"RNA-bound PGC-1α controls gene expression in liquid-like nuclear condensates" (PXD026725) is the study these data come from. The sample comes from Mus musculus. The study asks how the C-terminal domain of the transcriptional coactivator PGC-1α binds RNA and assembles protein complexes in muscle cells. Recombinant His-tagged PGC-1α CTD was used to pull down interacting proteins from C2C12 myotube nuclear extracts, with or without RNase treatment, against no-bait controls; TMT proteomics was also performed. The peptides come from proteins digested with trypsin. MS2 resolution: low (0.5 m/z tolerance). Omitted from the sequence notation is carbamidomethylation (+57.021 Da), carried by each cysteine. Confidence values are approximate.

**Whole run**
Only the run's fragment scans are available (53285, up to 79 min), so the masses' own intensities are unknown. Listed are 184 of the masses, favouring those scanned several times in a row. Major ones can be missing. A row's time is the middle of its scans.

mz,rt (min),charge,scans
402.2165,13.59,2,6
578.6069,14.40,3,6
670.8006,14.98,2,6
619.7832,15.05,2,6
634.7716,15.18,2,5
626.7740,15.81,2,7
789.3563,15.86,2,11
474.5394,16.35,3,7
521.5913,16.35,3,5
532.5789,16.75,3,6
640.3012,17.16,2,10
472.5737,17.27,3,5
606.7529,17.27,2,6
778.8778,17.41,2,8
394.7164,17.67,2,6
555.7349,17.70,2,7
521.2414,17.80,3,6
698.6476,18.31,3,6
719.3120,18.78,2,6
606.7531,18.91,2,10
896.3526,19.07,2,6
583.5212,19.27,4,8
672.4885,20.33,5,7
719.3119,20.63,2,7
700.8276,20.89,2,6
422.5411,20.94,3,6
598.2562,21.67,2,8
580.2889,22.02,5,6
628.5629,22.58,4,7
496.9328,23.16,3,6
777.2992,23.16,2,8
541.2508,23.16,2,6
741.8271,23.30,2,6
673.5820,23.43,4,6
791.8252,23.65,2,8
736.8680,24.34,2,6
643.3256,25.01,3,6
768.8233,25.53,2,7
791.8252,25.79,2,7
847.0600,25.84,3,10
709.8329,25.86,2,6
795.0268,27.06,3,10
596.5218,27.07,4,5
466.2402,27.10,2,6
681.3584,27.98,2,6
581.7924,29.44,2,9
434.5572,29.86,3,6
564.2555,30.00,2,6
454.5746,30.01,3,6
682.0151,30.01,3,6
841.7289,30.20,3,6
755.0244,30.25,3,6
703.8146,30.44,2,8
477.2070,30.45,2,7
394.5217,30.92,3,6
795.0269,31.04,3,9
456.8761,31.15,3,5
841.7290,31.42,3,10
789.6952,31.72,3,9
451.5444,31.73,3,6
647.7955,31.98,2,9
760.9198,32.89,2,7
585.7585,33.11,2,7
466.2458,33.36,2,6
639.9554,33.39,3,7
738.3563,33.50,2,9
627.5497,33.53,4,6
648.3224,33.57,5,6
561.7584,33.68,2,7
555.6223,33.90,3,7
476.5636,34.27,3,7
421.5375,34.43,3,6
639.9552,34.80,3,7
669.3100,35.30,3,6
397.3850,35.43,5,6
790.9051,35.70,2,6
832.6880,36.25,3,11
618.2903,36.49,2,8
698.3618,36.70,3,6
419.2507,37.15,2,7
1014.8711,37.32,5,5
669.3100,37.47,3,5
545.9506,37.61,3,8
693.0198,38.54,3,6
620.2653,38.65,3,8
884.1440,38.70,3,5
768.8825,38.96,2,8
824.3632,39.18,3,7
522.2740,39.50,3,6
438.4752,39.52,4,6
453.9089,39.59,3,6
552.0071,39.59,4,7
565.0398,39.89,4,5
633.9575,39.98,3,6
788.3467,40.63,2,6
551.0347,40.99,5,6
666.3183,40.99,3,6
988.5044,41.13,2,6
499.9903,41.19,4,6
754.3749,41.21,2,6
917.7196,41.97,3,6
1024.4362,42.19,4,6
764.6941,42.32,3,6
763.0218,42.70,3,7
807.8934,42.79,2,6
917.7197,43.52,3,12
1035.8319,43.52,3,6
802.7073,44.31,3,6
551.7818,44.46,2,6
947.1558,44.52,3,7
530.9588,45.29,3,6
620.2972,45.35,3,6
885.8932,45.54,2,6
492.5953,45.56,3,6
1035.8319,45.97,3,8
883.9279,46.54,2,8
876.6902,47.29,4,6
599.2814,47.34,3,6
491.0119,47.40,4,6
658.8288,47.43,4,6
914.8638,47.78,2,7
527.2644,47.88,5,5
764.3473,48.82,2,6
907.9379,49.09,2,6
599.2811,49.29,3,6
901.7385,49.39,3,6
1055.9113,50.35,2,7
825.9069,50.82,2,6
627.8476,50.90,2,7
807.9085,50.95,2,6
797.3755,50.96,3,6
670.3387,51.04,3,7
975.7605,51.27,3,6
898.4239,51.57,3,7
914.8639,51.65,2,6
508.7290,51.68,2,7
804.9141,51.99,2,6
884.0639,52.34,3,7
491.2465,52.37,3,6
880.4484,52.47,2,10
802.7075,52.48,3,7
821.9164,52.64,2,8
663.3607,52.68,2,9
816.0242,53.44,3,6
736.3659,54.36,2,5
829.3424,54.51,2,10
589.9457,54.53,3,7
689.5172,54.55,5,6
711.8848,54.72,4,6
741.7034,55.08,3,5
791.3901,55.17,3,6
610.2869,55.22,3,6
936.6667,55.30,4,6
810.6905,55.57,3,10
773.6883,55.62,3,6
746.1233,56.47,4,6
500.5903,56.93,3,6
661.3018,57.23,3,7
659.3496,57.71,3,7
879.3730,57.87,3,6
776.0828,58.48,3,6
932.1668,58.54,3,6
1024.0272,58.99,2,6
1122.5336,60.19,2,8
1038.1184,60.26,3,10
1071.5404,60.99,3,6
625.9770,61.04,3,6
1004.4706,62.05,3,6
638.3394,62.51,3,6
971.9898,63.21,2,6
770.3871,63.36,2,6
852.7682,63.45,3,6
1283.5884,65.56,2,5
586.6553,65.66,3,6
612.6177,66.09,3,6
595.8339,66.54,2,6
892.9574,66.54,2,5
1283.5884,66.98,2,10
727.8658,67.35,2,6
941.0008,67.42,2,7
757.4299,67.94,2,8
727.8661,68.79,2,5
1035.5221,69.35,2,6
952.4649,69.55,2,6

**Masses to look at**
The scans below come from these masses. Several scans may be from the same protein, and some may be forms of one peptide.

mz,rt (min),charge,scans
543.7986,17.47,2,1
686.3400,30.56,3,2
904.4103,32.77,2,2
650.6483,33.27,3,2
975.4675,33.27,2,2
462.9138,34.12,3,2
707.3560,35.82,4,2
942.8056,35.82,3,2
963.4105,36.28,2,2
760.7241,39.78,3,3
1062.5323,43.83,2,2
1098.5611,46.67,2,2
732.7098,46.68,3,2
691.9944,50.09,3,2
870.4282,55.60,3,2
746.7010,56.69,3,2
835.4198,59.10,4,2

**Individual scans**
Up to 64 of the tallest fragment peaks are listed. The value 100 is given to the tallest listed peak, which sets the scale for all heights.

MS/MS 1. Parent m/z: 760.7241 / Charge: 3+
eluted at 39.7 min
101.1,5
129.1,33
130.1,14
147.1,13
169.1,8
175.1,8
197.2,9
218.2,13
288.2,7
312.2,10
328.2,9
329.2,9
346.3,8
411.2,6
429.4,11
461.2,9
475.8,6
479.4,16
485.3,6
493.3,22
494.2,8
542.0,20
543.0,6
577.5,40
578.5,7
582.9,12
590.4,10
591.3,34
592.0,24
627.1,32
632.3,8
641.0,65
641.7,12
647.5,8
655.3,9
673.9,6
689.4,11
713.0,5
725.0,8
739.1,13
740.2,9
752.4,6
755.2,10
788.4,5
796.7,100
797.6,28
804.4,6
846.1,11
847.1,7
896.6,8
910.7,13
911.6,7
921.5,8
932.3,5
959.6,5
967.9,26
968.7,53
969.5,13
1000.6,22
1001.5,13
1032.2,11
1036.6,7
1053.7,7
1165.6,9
Assignments:
147.1: y1+
218.2: y2+
346.3: y3+
461.2: y4+
590.4: y5+
689.4: y6+
804.4: y7+
1000.6: y9+
429.4: b8++
542.0: b10++
591.3: b11++
641.0: b12++
739.1: b14++
796.7: b15++
846.1: b16++
910.7: b17++
967.9: b18++
1032.2: b19++
328.2: y3-H2O+
1053.7: y20-H2O++
197.2: b2-NH3+
752.4: b7-H2O+
129.1: a1+ or y1-H2O+
493.3: b9++ or b14+++
1001.5: y9+ 13C
Potential peptides:
- RGREPSSSQPVVPVDVEDQAK (0.99)

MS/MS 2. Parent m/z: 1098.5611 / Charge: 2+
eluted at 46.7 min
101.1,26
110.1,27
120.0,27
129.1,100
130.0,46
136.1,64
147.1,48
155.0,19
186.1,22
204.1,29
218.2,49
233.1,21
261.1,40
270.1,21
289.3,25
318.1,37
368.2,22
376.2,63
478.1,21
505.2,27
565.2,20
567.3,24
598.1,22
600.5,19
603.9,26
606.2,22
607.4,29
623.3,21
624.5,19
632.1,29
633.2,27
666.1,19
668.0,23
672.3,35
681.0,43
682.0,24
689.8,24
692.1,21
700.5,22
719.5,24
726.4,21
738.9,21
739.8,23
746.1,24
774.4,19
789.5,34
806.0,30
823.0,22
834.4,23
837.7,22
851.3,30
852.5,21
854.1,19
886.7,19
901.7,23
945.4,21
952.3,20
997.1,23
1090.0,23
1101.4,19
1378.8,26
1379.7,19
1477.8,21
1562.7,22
Assignments:
147.1: y1+
218.2: y2+
289.3: y3+
376.2: y4+
505.2: y5+
606.2: y6+
746.1: y14++
789.5: y15++
854.1: y16++
261.1: b2+
603.9: b10++
689.8: b12++
1477.8: b13+
129.1: y1-H2O+
233.1: a2+
120.0: F immonium
Potential peptides:
- LFQTESSQRETAVLTESAAK (0.99)

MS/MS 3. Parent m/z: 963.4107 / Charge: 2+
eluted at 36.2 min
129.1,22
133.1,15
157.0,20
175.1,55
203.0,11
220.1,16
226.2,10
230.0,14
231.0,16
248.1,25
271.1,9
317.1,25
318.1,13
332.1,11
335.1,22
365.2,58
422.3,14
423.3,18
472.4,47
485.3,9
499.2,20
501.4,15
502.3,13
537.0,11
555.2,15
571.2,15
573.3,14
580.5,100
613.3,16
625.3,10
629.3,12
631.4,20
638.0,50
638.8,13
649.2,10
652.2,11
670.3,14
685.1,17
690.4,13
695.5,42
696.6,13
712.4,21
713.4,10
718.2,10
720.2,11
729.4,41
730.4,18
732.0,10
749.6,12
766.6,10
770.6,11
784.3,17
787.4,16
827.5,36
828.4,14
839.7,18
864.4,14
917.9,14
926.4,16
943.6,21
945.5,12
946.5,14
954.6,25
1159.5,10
Assignments:
175.1: y1+
501.4: y4+
729.4: y6+
943.6: y8+
472.4: y8++
1159.5: y10+
580.5: y10++
638.0: y11++
695.5: y12++
248.1: b2+
335.1: b3+
422.3: b4+
537.0: b5+
652.2: b6+
712.4: y6-NH3+
230.0: b2-H2O+
317.1: b3-H2O+
133.1: a1+
220.1: a2+
954.6: precursor-H2O++
713.4: y6-NH3+ 13C
730.4: y6+ 13C
Potential peptides:
- CSSSDDDTDVDVEGLRR (0.99)

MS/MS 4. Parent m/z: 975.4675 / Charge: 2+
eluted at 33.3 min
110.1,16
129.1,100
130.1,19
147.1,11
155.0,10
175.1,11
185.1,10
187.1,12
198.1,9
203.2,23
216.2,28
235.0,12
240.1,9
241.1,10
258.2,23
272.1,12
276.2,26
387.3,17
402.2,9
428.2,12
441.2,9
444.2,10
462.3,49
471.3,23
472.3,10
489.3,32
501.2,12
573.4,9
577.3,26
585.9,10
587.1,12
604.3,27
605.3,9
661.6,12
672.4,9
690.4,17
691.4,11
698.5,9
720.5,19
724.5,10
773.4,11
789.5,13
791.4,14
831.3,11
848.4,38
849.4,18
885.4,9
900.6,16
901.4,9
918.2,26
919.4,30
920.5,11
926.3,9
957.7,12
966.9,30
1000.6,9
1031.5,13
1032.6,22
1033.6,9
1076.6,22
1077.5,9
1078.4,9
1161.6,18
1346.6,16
Assignments:
147.1: y1+
276.2: y2+
462.3: y4+
577.3: y5+
690.4: y6+
791.4: y7+
848.4: y8+
919.4: y9+
1032.6: y10+
1161.6: y11+
1346.6: y13+
918.2: y18++
203.2: b2+
489.3: b5+
604.3: b6+
789.5: b8+
1031.5: b10+
129.1: y1-H2O+
258.2: y2-H2O+
444.2: y4-H2O+
185.1: b2-H2O+
272.1: b3-H2O+
471.3: b5-H2O+
175.1: a2+
773.4: y7-H2O+ or b16++
966.9: precursor-H2O++
605.3: b6+ 13C
849.4: y8+ 13C
920.5: y9+ 13C
1033.6: y10+ 13C
Potential peptides:
- DSSKADGKELAGTLDGEEK (0.99)

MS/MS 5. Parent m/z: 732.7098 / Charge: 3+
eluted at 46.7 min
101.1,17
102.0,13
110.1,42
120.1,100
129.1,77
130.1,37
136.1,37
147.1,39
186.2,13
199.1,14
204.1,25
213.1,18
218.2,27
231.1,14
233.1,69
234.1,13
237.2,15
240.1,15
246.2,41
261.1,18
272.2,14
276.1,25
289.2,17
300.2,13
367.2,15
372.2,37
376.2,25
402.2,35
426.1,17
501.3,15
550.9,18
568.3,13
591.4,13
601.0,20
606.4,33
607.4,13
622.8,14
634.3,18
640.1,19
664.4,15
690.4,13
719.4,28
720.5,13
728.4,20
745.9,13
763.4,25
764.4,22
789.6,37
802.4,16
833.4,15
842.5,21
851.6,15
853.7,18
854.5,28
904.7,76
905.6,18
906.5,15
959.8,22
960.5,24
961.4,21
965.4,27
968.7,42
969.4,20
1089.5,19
Same neutral mass as scan 2, at another charge and at about the same time. Recurring here: scan 2's b2+, y1+, y2+, y3+, y4+, y6+, y14++ and y15++.
Assignments:
147.1: y1+
218.2: y2+
289.2: y3+
376.2: y4+
606.4: y6+
719.4: y7+
745.9: y14++
789.6: y15++
904.7: y17++
968.7: y18++
261.1: b2+
129.1: y1-H2O+
272.2: y3-NH3+
372.2: b3-NH3+
233.1: a2+
120.1: F immonium
607.4: y6+ 13C
720.5: y7+ 13C
Potential peptides:
- LFQTESSQRETAVLTESAAK (0.99)

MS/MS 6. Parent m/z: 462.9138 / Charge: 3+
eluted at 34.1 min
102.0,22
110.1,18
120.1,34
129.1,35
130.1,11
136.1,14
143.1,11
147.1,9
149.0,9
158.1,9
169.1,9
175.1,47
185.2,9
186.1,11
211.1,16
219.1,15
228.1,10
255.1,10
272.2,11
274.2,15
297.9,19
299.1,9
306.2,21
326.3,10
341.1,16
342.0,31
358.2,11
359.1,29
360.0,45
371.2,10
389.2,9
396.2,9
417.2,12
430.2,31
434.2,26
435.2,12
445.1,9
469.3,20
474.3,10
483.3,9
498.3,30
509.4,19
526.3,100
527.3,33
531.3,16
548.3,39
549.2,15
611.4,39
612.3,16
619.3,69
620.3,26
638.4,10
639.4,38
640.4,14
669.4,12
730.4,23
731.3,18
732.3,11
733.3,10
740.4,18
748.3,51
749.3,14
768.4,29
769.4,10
Assignments:
175.1: y1+
274.2: y2+
434.2: y3+
548.3: y4+
619.3: y5+
748.3: y6+
228.1: b2+
469.3: b4+
526.3: b5+
639.4: b6+
768.4: b7+
158.1: y1-NH3+
417.2: y3-NH3+
531.3: y4-NH3+
211.1: b2-NH3+
498.3: a5+
527.3: b5+ 13C
549.2: y4+ 13C
620.3: y5+ 13C
640.4: b6+ 13C
749.3: y6+ 13C
769.4: b7+ 13C
Potential peptides:
- ARLQGLEANCVR (0.99)

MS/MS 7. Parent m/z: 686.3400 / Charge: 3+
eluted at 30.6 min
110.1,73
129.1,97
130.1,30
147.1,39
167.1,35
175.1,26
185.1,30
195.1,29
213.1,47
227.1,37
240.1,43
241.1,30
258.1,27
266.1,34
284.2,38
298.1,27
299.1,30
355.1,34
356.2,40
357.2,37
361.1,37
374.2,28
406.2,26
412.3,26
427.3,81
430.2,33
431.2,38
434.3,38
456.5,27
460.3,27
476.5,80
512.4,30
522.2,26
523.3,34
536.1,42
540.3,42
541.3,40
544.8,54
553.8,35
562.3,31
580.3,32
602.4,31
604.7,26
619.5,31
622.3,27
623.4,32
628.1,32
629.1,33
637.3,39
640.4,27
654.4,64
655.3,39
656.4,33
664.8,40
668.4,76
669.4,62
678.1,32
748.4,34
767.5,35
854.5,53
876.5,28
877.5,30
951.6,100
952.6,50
Assignments:
147.1: y1+
284.2: y2+
412.3: y3+
541.3: y4+
654.4: y5+
767.5: y6+
854.5: y7+
951.6: y8+
258.1: b2+
580.3: b5+
637.3: b6+
553.8: b10++
602.4: b11++
129.1: y1-H2O+
298.1: b3-NH3+
562.3: b5-H2O+
876.5: b8-H2O+
877.5: b8-NH3+
110.1: H immonium
952.6: y8+ 13C
Potential peptides:
- EQGHKGQEPDPSLLEQHK (0.99)

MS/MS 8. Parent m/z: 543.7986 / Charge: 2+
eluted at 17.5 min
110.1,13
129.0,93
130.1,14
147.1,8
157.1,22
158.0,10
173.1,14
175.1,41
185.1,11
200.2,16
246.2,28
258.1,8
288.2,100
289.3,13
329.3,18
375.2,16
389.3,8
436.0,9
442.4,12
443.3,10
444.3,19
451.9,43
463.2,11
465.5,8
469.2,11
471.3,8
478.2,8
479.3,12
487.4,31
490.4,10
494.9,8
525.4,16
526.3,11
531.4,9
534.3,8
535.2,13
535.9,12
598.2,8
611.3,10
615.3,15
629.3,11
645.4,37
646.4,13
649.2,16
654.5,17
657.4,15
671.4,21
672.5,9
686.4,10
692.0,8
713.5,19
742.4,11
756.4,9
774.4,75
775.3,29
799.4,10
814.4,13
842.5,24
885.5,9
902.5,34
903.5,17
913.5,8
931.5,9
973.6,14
Assignments:
175.1: y1+
288.2: y2+
531.4: y4+
645.4: y5+
774.4: y6+
902.5: y7+
451.9: y7++
973.6: y8+
487.4: y8++
185.1: b2+
442.4: b4+
799.4: b7+
756.4: y6-H2O+
885.5: y7-NH3+
157.1: y1-H2O+ or a2+
646.4: y5+ 13C
775.3: y6+ 13C
903.5: y7+ 13C
Potential peptides:
- LAKENQDIR (0.99)

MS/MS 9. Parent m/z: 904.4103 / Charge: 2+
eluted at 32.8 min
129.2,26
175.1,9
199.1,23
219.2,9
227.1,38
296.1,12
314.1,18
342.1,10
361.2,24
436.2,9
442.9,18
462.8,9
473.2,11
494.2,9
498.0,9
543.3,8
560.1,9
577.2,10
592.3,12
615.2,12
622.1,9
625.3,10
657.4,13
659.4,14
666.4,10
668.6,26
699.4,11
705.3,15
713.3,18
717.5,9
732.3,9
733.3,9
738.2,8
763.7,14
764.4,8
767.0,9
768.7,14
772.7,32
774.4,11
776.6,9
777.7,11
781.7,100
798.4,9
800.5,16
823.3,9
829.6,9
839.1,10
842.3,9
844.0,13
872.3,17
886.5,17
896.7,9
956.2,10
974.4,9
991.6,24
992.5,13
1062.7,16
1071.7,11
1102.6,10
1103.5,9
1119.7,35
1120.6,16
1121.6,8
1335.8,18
Assignments:
436.2: y4+
592.3: y5+
776.6: y7+
991.6: y9+
1062.7: y10+
1119.7: y11+
1335.8: y13+
668.6: y13++
781.7: y15++
839.1: y16++
473.2: b4+
129.2: y1-H2O+
1102.6: y11-NH3+
772.7: y15-H2O++
219.2: a2+
886.5: b9-H2O+ or y8-H2O+
992.5: y9+ 13C
1120.6: y11+ 13C
Potential peptides:
- MDPESEGASQALRDSSK (0.99)

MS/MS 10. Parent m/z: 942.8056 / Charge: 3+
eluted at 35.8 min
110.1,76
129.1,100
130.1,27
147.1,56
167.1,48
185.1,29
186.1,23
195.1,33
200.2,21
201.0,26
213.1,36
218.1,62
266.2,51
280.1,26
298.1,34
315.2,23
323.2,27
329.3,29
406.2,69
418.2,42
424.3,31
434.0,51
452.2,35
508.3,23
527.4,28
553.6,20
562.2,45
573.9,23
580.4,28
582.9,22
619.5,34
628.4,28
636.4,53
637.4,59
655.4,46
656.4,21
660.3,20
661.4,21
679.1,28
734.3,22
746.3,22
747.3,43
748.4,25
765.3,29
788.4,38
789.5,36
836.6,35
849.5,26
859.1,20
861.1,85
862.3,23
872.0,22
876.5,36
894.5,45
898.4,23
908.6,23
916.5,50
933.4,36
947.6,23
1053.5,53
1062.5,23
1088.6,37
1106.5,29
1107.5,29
Compared with scan 7, the neutral mass is about 769.40 Da heavier. Shared peaks include that scan's b5+, b6+ and y1+. Moved by the same mass: that scan's y2+ to 1053.5 (y9+ here).
Assignments:
147.1: y1+
218.1: y2+
418.2: y4+
660.3: y6+
788.4: y7+
916.5: y8+
1053.5: y9+
527.4: y9++
861.1: y15++
315.2: b3+
452.2: b4+
580.4: b5+
637.4: b6+
765.3: b7+
1106.5: b10+
129.1: y1-H2O+
200.2: y2-H2O+
898.4: y8-H2O+
298.1: b3-NH3+
562.2: b5-H2O+
894.5: b8+ or b24+++
110.1: H immonium
Potential peptides:
- EQGHKGQEPDPSLLEQHKQLEAEAK (0.99)

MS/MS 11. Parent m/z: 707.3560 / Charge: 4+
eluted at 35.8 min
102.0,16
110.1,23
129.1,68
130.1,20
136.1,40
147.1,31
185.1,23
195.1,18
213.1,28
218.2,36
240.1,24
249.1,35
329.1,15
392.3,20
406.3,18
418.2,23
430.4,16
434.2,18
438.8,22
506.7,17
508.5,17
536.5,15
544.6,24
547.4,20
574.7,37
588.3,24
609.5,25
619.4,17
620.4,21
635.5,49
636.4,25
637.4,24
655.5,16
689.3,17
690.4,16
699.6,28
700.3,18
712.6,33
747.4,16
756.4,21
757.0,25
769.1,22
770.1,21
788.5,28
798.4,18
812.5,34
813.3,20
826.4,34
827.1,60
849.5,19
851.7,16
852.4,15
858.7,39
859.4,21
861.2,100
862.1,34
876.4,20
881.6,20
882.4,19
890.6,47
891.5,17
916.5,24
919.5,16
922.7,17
Same neutral mass as scan 10, at another charge and at about the same time. Recurring here: scan 10's y1+, y2+, y4+, y7+, y8+ and y15++.
Assignments:
147.1: y1+
218.2: y2+
418.2: y4+
547.4: y5+
788.5: y7+
916.5: y8+
712.6: y12++
769.1: y13++
812.5: y14++
861.2: y15++
574.7: y15+++
129.1: y1-H2O+
240.1: b2-H2O+
434.2: b4-H2O+
619.4: b6-H2O+
747.4: b7-H2O+
876.4: b8-H2O+
102.0: a1+
110.1: H immonium
Potential peptides:
- EQGHKGQEPDPSLLEQHKQLEAEAK (0.99)

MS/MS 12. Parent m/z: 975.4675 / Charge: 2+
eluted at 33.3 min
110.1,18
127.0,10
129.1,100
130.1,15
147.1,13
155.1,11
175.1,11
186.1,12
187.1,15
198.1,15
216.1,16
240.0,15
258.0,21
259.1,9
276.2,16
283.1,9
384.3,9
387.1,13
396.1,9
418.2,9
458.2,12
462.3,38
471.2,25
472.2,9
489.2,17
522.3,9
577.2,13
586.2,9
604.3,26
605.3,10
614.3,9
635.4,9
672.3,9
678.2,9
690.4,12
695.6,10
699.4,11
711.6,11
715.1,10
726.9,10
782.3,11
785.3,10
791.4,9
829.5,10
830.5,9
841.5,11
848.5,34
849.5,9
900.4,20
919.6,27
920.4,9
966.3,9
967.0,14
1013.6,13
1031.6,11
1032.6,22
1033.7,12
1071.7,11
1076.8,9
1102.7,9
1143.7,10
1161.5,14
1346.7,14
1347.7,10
Same precursor as scan 4 and at about the same time. Recurring here: scan 4's y5+, y6+, y7+, y8+, y9+, y10+, y11+ and y13+.
Assignments:
147.1: y1+
276.2: y2+
462.3: y4+
577.2: y5+
690.4: y6+
791.4: y7+
848.5: y8+
919.6: y9+
1032.6: y10+
1161.5: y11+
1346.7: y13+
418.2: b4+
489.2: b5+
604.3: b6+
1031.6: b10+
1102.7: b11+
129.1: y1-H2O+
672.3: y6-H2O+
471.2: b5-H2O+
586.2: b6-H2O+
900.4: b9-H2O+
175.1: a2+
966.3: precursor-H2O++
605.3: b6+ 13C
849.5: y8+ 13C
920.4: y9+ 13C
1033.7: y10+ 13C
1347.7: y13+ 13C
Potential peptides:
- DSSKADGKELAGTLDGEEK (0.99)

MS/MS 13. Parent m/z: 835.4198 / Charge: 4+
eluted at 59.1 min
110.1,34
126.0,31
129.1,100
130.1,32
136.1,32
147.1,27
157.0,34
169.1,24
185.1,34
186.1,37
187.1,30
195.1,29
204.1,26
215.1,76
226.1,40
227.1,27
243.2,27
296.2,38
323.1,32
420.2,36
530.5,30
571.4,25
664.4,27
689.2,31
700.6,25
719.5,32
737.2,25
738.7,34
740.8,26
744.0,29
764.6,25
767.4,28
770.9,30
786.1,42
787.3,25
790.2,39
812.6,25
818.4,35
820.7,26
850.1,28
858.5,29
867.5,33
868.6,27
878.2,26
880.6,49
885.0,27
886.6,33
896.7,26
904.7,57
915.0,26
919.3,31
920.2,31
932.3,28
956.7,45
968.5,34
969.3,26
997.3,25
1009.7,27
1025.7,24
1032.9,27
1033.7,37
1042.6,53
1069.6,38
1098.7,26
Against scan 5, this peptide measures about 1142.54 Da heavier. Shared peaks include scan 5's y1+, y7+ and y17++.
Assignments:
147.1: y1+
719.5: y7+
818.4: y8+
904.7: y17++
1098.7: y20++
880.6: y24+++
919.3: y25+++
956.7: y26+++
243.2: b2+
700.6: b7+
886.6: b9+
1032.9: b19++
129.1: y1-H2O+
215.1: a2+
858.5: a9+
968.5: b18++ or y18++
Potential peptides:
- ELAGTLDGEEKLFQTESSQRETAVLTESAAK (0.90)

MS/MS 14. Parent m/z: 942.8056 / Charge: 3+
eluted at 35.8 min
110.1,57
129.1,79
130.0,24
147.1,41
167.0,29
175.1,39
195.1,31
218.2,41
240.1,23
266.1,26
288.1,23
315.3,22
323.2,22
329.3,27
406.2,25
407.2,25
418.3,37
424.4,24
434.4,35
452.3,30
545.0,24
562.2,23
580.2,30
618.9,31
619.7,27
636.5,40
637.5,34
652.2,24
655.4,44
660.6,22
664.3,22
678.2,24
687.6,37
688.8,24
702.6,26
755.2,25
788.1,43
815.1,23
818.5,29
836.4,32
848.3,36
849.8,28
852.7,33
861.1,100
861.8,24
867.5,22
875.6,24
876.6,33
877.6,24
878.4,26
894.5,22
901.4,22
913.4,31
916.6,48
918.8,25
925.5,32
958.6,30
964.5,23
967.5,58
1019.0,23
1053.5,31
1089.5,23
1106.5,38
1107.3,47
The same precursor as scan 10 and at about the same time. Shared peaks include that scan's b5+, b10+, y1+, y2+, y4+, y8+, y9+ and y15++.
Assignments:
147.1: y1+
218.2: y2+
418.3: y4+
916.6: y8+
1053.5: y9+
861.1: y15++
918.8: y16++
967.5: y17++
315.3: b3+
452.3: b4+
580.2: b5+
894.5: b8+
1106.5: b10+
702.6: b13++
129.1: y1-H2O+
240.1: b2-H2O+
1089.5: b10-NH3+
110.1: H immonium
Potential peptides:
- EQGHKGQEPDPSLLEQHKQLEAEAK (0.99)

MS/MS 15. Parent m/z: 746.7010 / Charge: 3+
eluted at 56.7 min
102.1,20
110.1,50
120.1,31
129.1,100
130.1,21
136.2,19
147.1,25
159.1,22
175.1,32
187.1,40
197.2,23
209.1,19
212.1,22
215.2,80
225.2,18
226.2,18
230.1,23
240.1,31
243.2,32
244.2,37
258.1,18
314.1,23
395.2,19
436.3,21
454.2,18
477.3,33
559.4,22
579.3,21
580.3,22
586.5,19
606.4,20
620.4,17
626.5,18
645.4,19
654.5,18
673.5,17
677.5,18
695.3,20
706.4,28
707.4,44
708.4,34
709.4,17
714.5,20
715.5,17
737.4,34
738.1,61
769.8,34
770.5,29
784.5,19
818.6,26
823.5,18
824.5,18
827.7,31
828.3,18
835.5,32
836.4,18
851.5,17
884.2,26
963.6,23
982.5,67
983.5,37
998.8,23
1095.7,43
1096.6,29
Assignments:
175.1: y1+
477.3: y4+
606.4: y5+
707.4: y6+
835.5: y7+
982.5: y8+
1095.7: y9+
769.8: y13++
827.7: y14++
884.2: y15++
998.8: y18++
243.2: b2+
314.1: b3+
225.2: b2-H2O+
102.1: a1+
215.2: a2+
120.1: F immonium
836.4: y7+ 13C
983.5: y8+ 13C
1096.6: y9+ 13C
Potential peptides:
- ELAGTLDGEEKLFQTESSQR (0.99)

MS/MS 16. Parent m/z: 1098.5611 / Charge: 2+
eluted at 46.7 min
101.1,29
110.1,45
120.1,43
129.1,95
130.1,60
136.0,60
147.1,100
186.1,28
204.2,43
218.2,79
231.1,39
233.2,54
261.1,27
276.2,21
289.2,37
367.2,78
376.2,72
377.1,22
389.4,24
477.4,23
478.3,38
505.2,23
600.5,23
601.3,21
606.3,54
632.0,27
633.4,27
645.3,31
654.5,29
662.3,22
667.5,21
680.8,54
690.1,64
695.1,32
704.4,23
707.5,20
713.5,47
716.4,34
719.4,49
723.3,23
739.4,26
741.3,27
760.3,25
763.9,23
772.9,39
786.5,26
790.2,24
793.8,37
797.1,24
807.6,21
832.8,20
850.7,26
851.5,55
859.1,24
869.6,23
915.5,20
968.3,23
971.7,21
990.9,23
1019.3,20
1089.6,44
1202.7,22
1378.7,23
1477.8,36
Same precursor as scan 2 and at about the same time. Recurring here: scan 2's b12++, b13+, y1+, y2+, y3+, y4+, y5+ and y6+.
Assignments:
147.1: y1+
218.2: y2+
289.2: y3+
376.2: y4+
505.2: y5+
606.3: y6+
719.4: y7+
261.1: b2+
389.4: b3+
654.5: b11++
1378.7: b12+
690.1: b12++
1477.8: b13+
739.4: b13++
129.1: y1-H2O+
233.2: a2+
1089.6: precursor-H2O++
120.1: F immonium
377.1: y4+ 13C
Potential peptides:
- LFQTESSQRETAVLTESAAK (0.99)

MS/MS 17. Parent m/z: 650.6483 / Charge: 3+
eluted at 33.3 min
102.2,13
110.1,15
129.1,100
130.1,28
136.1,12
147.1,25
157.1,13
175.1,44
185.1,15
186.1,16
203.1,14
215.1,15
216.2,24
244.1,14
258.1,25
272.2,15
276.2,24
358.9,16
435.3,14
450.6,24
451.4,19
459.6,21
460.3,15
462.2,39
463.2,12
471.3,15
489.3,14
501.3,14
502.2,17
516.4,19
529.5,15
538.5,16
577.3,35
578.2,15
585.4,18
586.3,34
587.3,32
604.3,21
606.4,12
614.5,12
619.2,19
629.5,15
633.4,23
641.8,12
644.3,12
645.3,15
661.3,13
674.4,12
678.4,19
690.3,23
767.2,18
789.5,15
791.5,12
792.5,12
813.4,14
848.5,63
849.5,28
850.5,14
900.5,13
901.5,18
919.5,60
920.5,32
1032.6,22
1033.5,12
The same neutral mass as scan 4, in a different charge state and at about the same time. Shared peaks include that scan's y2+, y4+, y5+, y6+, y7+, y8+, y9+ and y10+.
Assignments:
147.1: y1+
276.2: y2+
462.2: y4+
577.3: y5+
690.3: y6+
791.5: y7+
848.5: y8+
919.5: y9+
1032.6: y10+
767.2: y15++
203.1: b2+
489.3: b5+
604.3: b6+
661.3: b7+
789.5: b8+
516.4: b10++
129.1: y1-H2O+
258.1: y2-H2O+
185.1: b2-H2O+
272.2: b3-H2O+
471.3: b5-H2O+
586.3: b6-H2O+
644.3: b7-NH3+
900.5: b9-H2O+
678.4: b14-H2O++
175.1: a2+
633.4: a7+
901.5: y9-H2O+ or b9-NH3+
463.2: y4+ 13C
578.2: y5+ 13C
849.5: y8+ 13C
920.5: y9+ 13C
1033.5: y10+ 13C
Potential peptides:
- DSSKADGKELAGTLDGEEK (0.99)

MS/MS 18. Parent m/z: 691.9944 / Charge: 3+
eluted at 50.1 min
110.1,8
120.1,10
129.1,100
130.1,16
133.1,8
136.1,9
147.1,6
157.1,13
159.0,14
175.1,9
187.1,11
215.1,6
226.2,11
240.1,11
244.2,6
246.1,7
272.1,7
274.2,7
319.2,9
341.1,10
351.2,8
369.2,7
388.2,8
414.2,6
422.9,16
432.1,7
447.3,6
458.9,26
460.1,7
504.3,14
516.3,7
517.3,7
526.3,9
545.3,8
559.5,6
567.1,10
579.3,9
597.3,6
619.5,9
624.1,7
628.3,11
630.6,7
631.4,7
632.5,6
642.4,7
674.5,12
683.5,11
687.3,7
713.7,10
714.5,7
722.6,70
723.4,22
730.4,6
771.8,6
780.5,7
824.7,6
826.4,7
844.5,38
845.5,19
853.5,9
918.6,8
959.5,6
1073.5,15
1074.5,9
Assignments:
147.1: y1+
319.2: y3+
447.3: y4+
504.3: y5+
619.5: y6+
844.5: y8+
422.9: y8++
1073.5: y11+
630.6: y12++
687.3: y13++
458.9: y13+++
157.1: b2+
272.1: b3+
730.4: y7-NH3+
826.4: y8-H2O+
244.2: a3+
129.1: a2+ or y1-H2O+
159.0: W immonium
845.5: y8+ 13C
1074.5: y11+ 13C
Potential peptides:
- GVDGVCLNWGGDPQDGKATK (0.99)

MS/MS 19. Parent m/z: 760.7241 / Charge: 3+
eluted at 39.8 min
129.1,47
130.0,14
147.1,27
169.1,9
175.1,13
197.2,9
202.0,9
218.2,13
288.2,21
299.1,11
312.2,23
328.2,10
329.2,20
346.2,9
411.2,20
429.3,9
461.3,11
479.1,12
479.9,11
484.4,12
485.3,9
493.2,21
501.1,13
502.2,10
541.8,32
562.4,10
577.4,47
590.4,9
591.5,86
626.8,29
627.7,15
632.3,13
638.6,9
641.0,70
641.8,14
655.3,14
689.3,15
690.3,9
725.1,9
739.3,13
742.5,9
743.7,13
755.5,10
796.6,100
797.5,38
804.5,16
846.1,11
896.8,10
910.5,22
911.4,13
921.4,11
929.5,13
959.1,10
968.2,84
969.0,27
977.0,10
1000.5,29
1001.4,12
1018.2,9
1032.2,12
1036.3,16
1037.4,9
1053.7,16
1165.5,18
Same precursor as scan 1 and at about the same time. Recurring here: that scan's y1+, y2+, y3+, y4+, y5+, y6+, y7+ and y9+.
Assignments:
147.1: y1+
218.2: y2+
346.2: y3+
461.3: y4+
590.4: y5+
689.3: y6+
804.5: y7+
1000.5: y9+
429.3: b8++
541.8: b10++
591.5: b11++
641.0: b12++
739.3: b14++
796.6: b15++
846.1: b16++
910.5: b17++
968.2: b18++
1032.2: b19++
328.2: y3-H2O+
329.2: y3-NH3+
197.2: b2-NH3+
959.1: b18-H2O++
129.1: a1+ or y1-H2O+
493.2: b9++ or b14+++
1001.4: y9+ 13C
Potential peptides:
- RGREPSSSQPVVPVDVEDQAK (0.99)

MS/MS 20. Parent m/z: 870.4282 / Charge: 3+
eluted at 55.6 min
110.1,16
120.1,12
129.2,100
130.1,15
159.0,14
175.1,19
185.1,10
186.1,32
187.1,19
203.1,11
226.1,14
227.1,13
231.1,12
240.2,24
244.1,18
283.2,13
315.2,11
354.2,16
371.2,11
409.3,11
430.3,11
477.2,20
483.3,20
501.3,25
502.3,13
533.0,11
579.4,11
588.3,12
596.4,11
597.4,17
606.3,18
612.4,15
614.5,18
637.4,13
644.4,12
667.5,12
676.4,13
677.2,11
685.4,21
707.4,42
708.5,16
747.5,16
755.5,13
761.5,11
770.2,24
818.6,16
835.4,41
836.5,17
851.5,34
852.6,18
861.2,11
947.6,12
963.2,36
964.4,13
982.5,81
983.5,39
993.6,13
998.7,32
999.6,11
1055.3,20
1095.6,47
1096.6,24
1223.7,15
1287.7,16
Relative to scan 15, this peptide measures about 371.18 Da heavier. Recurring here: that scan's y4+, y5+, y6+, y7+, y8+, y9+, y13++ and y18++. Shifted by that mass: that scan's b2+ to 614.5 (b6+ here), b3+ to 685.4 (b7+ here).
Assignments:
175.1: y1+
477.2: y4+
606.3: y5+
707.4: y6+
835.4: y7+
982.5: y8+
1095.6: y9+
1223.7: y10+
612.4: y10++
770.2: y13++
963.2: y17++
998.7: y18++
1055.3: y19++
244.1: b3+
501.3: b5+
614.5: b6+
685.4: b7+
588.3: y5-H2O+
226.1: b3-H2O+
483.3: b5-H2O+
596.4: b6-H2O+
993.6: b19-H2O++
159.0: a2+
354.2: b4-H2O+ or y6++
120.1: F immonium
708.5: y6+ 13C
836.5: y7+ 13C
983.5: y8+ 13C
1096.6: y9+ 13C
Potential peptides:
- ADGKELAGTLDGEEKLFQTESSQR (0.99)

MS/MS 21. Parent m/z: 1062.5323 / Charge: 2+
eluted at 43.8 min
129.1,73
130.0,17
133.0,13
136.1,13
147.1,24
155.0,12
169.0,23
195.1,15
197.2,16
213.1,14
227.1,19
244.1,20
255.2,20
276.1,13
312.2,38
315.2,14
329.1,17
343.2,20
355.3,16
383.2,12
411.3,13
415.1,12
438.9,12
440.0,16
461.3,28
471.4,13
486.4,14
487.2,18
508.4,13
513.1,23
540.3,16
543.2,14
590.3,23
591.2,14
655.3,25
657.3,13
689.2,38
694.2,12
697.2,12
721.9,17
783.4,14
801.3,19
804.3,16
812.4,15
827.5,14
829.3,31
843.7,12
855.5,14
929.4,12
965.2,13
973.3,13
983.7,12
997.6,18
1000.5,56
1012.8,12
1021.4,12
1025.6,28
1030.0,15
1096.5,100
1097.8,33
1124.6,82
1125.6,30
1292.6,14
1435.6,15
Relative to scan 1, the neutral mass is about 156.10 Da lighter. Shared peaks include scan 1's y1+, y4+, y5+, y6+, y7+ and y9+.
Assignments:
147.1: y1+
461.3: y4+
590.3: y5+
689.2: y6+
804.3: y7+
1000.5: y9+
343.2: b3+
440.0: b4+
829.3: b8+
1025.6: b10+
1124.6: b11+
1435.6: b14+
129.1: y1-H2O+
329.1: y3-NH3+
197.2: b2-NH3+
812.4: b8-NH3+
315.2: a3+
801.3: a8+
1125.6: b11+ 13C
Potential peptides:
- GREPSSSQPVVPVDVEDQAK (0.99)

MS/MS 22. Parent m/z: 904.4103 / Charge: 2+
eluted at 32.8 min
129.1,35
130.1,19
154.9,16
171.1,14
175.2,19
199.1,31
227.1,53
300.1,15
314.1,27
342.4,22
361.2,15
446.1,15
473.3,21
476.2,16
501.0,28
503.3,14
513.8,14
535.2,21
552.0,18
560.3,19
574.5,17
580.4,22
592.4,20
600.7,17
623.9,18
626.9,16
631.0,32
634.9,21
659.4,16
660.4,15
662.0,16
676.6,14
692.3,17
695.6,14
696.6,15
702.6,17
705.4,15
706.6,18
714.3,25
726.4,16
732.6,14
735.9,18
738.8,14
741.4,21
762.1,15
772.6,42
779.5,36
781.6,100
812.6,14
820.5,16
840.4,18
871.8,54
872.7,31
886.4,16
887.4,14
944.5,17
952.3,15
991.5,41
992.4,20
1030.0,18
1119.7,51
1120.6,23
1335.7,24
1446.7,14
Same precursor as scan 9 and at about the same time. Shared peaks include scan 9's b4+, y5+, y9+, y11+, y13+ and y15++.
Assignments:
592.4: y5+
705.4: y6+
991.5: y9+
1119.7: y11+
1335.7: y13+
781.6: y15++
473.3: b4+
129.1: y1-H2O+
772.6: y15-H2O++
560.3: b5+ or y11++
886.4: b9-H2O+ or y8-H2O+
992.4: y9+ 13C
1120.6: y11+ 13C
Potential peptides:
- MDPESEGASQALRDSSK (0.99)

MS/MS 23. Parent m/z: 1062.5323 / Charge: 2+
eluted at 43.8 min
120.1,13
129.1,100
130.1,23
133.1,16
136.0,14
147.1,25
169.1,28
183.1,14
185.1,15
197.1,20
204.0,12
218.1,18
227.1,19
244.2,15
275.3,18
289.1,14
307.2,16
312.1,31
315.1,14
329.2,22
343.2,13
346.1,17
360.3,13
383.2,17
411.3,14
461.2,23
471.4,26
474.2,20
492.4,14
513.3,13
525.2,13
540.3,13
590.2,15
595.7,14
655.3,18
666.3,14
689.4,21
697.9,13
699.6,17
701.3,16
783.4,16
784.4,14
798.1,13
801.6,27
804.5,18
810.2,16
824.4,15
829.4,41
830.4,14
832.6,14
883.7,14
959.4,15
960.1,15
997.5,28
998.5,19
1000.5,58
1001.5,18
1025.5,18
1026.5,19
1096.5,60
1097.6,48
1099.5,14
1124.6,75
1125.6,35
Same precursor as scan 21 and at about the same time. The peaks in common include scan 21's b8+, b10+, b11+, y1+, y4+, y5+, y6+ and y9+.
Assignments:
147.1: y1+
218.1: y2+
346.1: y3+
461.2: y4+
590.2: y5+
689.4: y6+
1000.5: y9+
1099.5: y10+
343.2: b3+
701.3: b7+
829.4: b8+
1025.5: b10+
1124.6: b11+
129.1: y1-H2O+
329.2: y3-NH3+
197.1: b2-NH3+
315.1: a3+
997.5: a10+
830.4: b8+ 13C
1001.5: y9+ 13C
1125.6: b11+ 13C
Potential peptides:
- GREPSSSQPVVPVDVEDQAK (0.99)

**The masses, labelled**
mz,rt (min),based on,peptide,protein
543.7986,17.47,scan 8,LAKENQDIR,Pbxip1
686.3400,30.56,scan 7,EQGHKGQEPDPSLLEQHK,Pbxip1
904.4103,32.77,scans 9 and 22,MDPESEGASQALRDSSK,Pbxip1
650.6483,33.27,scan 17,DSSKADGKELAGTLDGEEK,Pbxip1
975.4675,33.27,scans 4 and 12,DSSKADGKELAGTLDGEEK,Pbxip1
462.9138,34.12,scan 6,ARLQGLEANCVR,Pbxip1
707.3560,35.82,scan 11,EQGHKGQEPDPSLLEQHKQLEAEAK,Pbxip1
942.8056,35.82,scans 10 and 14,EQGHKGQEPDPSLLEQHKQLEAEAK,Pbxip1
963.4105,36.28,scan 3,CSSSDDDTDVDVEGLRR,Pbxip1
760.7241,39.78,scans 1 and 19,RGREPSSSQPVVPVDVEDQAK,Pbxip1
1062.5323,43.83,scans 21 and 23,GREPSSSQPVVPVDVEDQAK,Pbxip1
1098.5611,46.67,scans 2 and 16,LFQTESSQRETAVLTESAAK,Pbxip1
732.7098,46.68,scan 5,LFQTESSQRETAVLTESAAK,Pbxip1
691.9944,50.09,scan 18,GVDGVCLNWGGDPQDGKATK,Pbxip1
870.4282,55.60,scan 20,ADGKELAGTLDGEEKLFQTESSQR,Pbxip1
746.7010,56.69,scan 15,ELAGTLDGEEKLFQTESSQR,Pbxip1
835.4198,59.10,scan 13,ELAGTLDGEEKLFQTESSQRETAVLTESAAK,Pbxip1

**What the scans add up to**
- Scans 1, 2, 3, 4, 5, 6, 7, 8, 9, 10, 11, 12, 13, 14, 15, 16, 17, 18, 19, 20, 21, 22 and 23: 14 peptides of Pre-B-cell leukemia transcription factor-interacting protein 1 (Pbxip1, Q3TVI8). These scans cover residues 30-81, 141-157, 159-179, 275-283 and 336-392 of its 727 residues.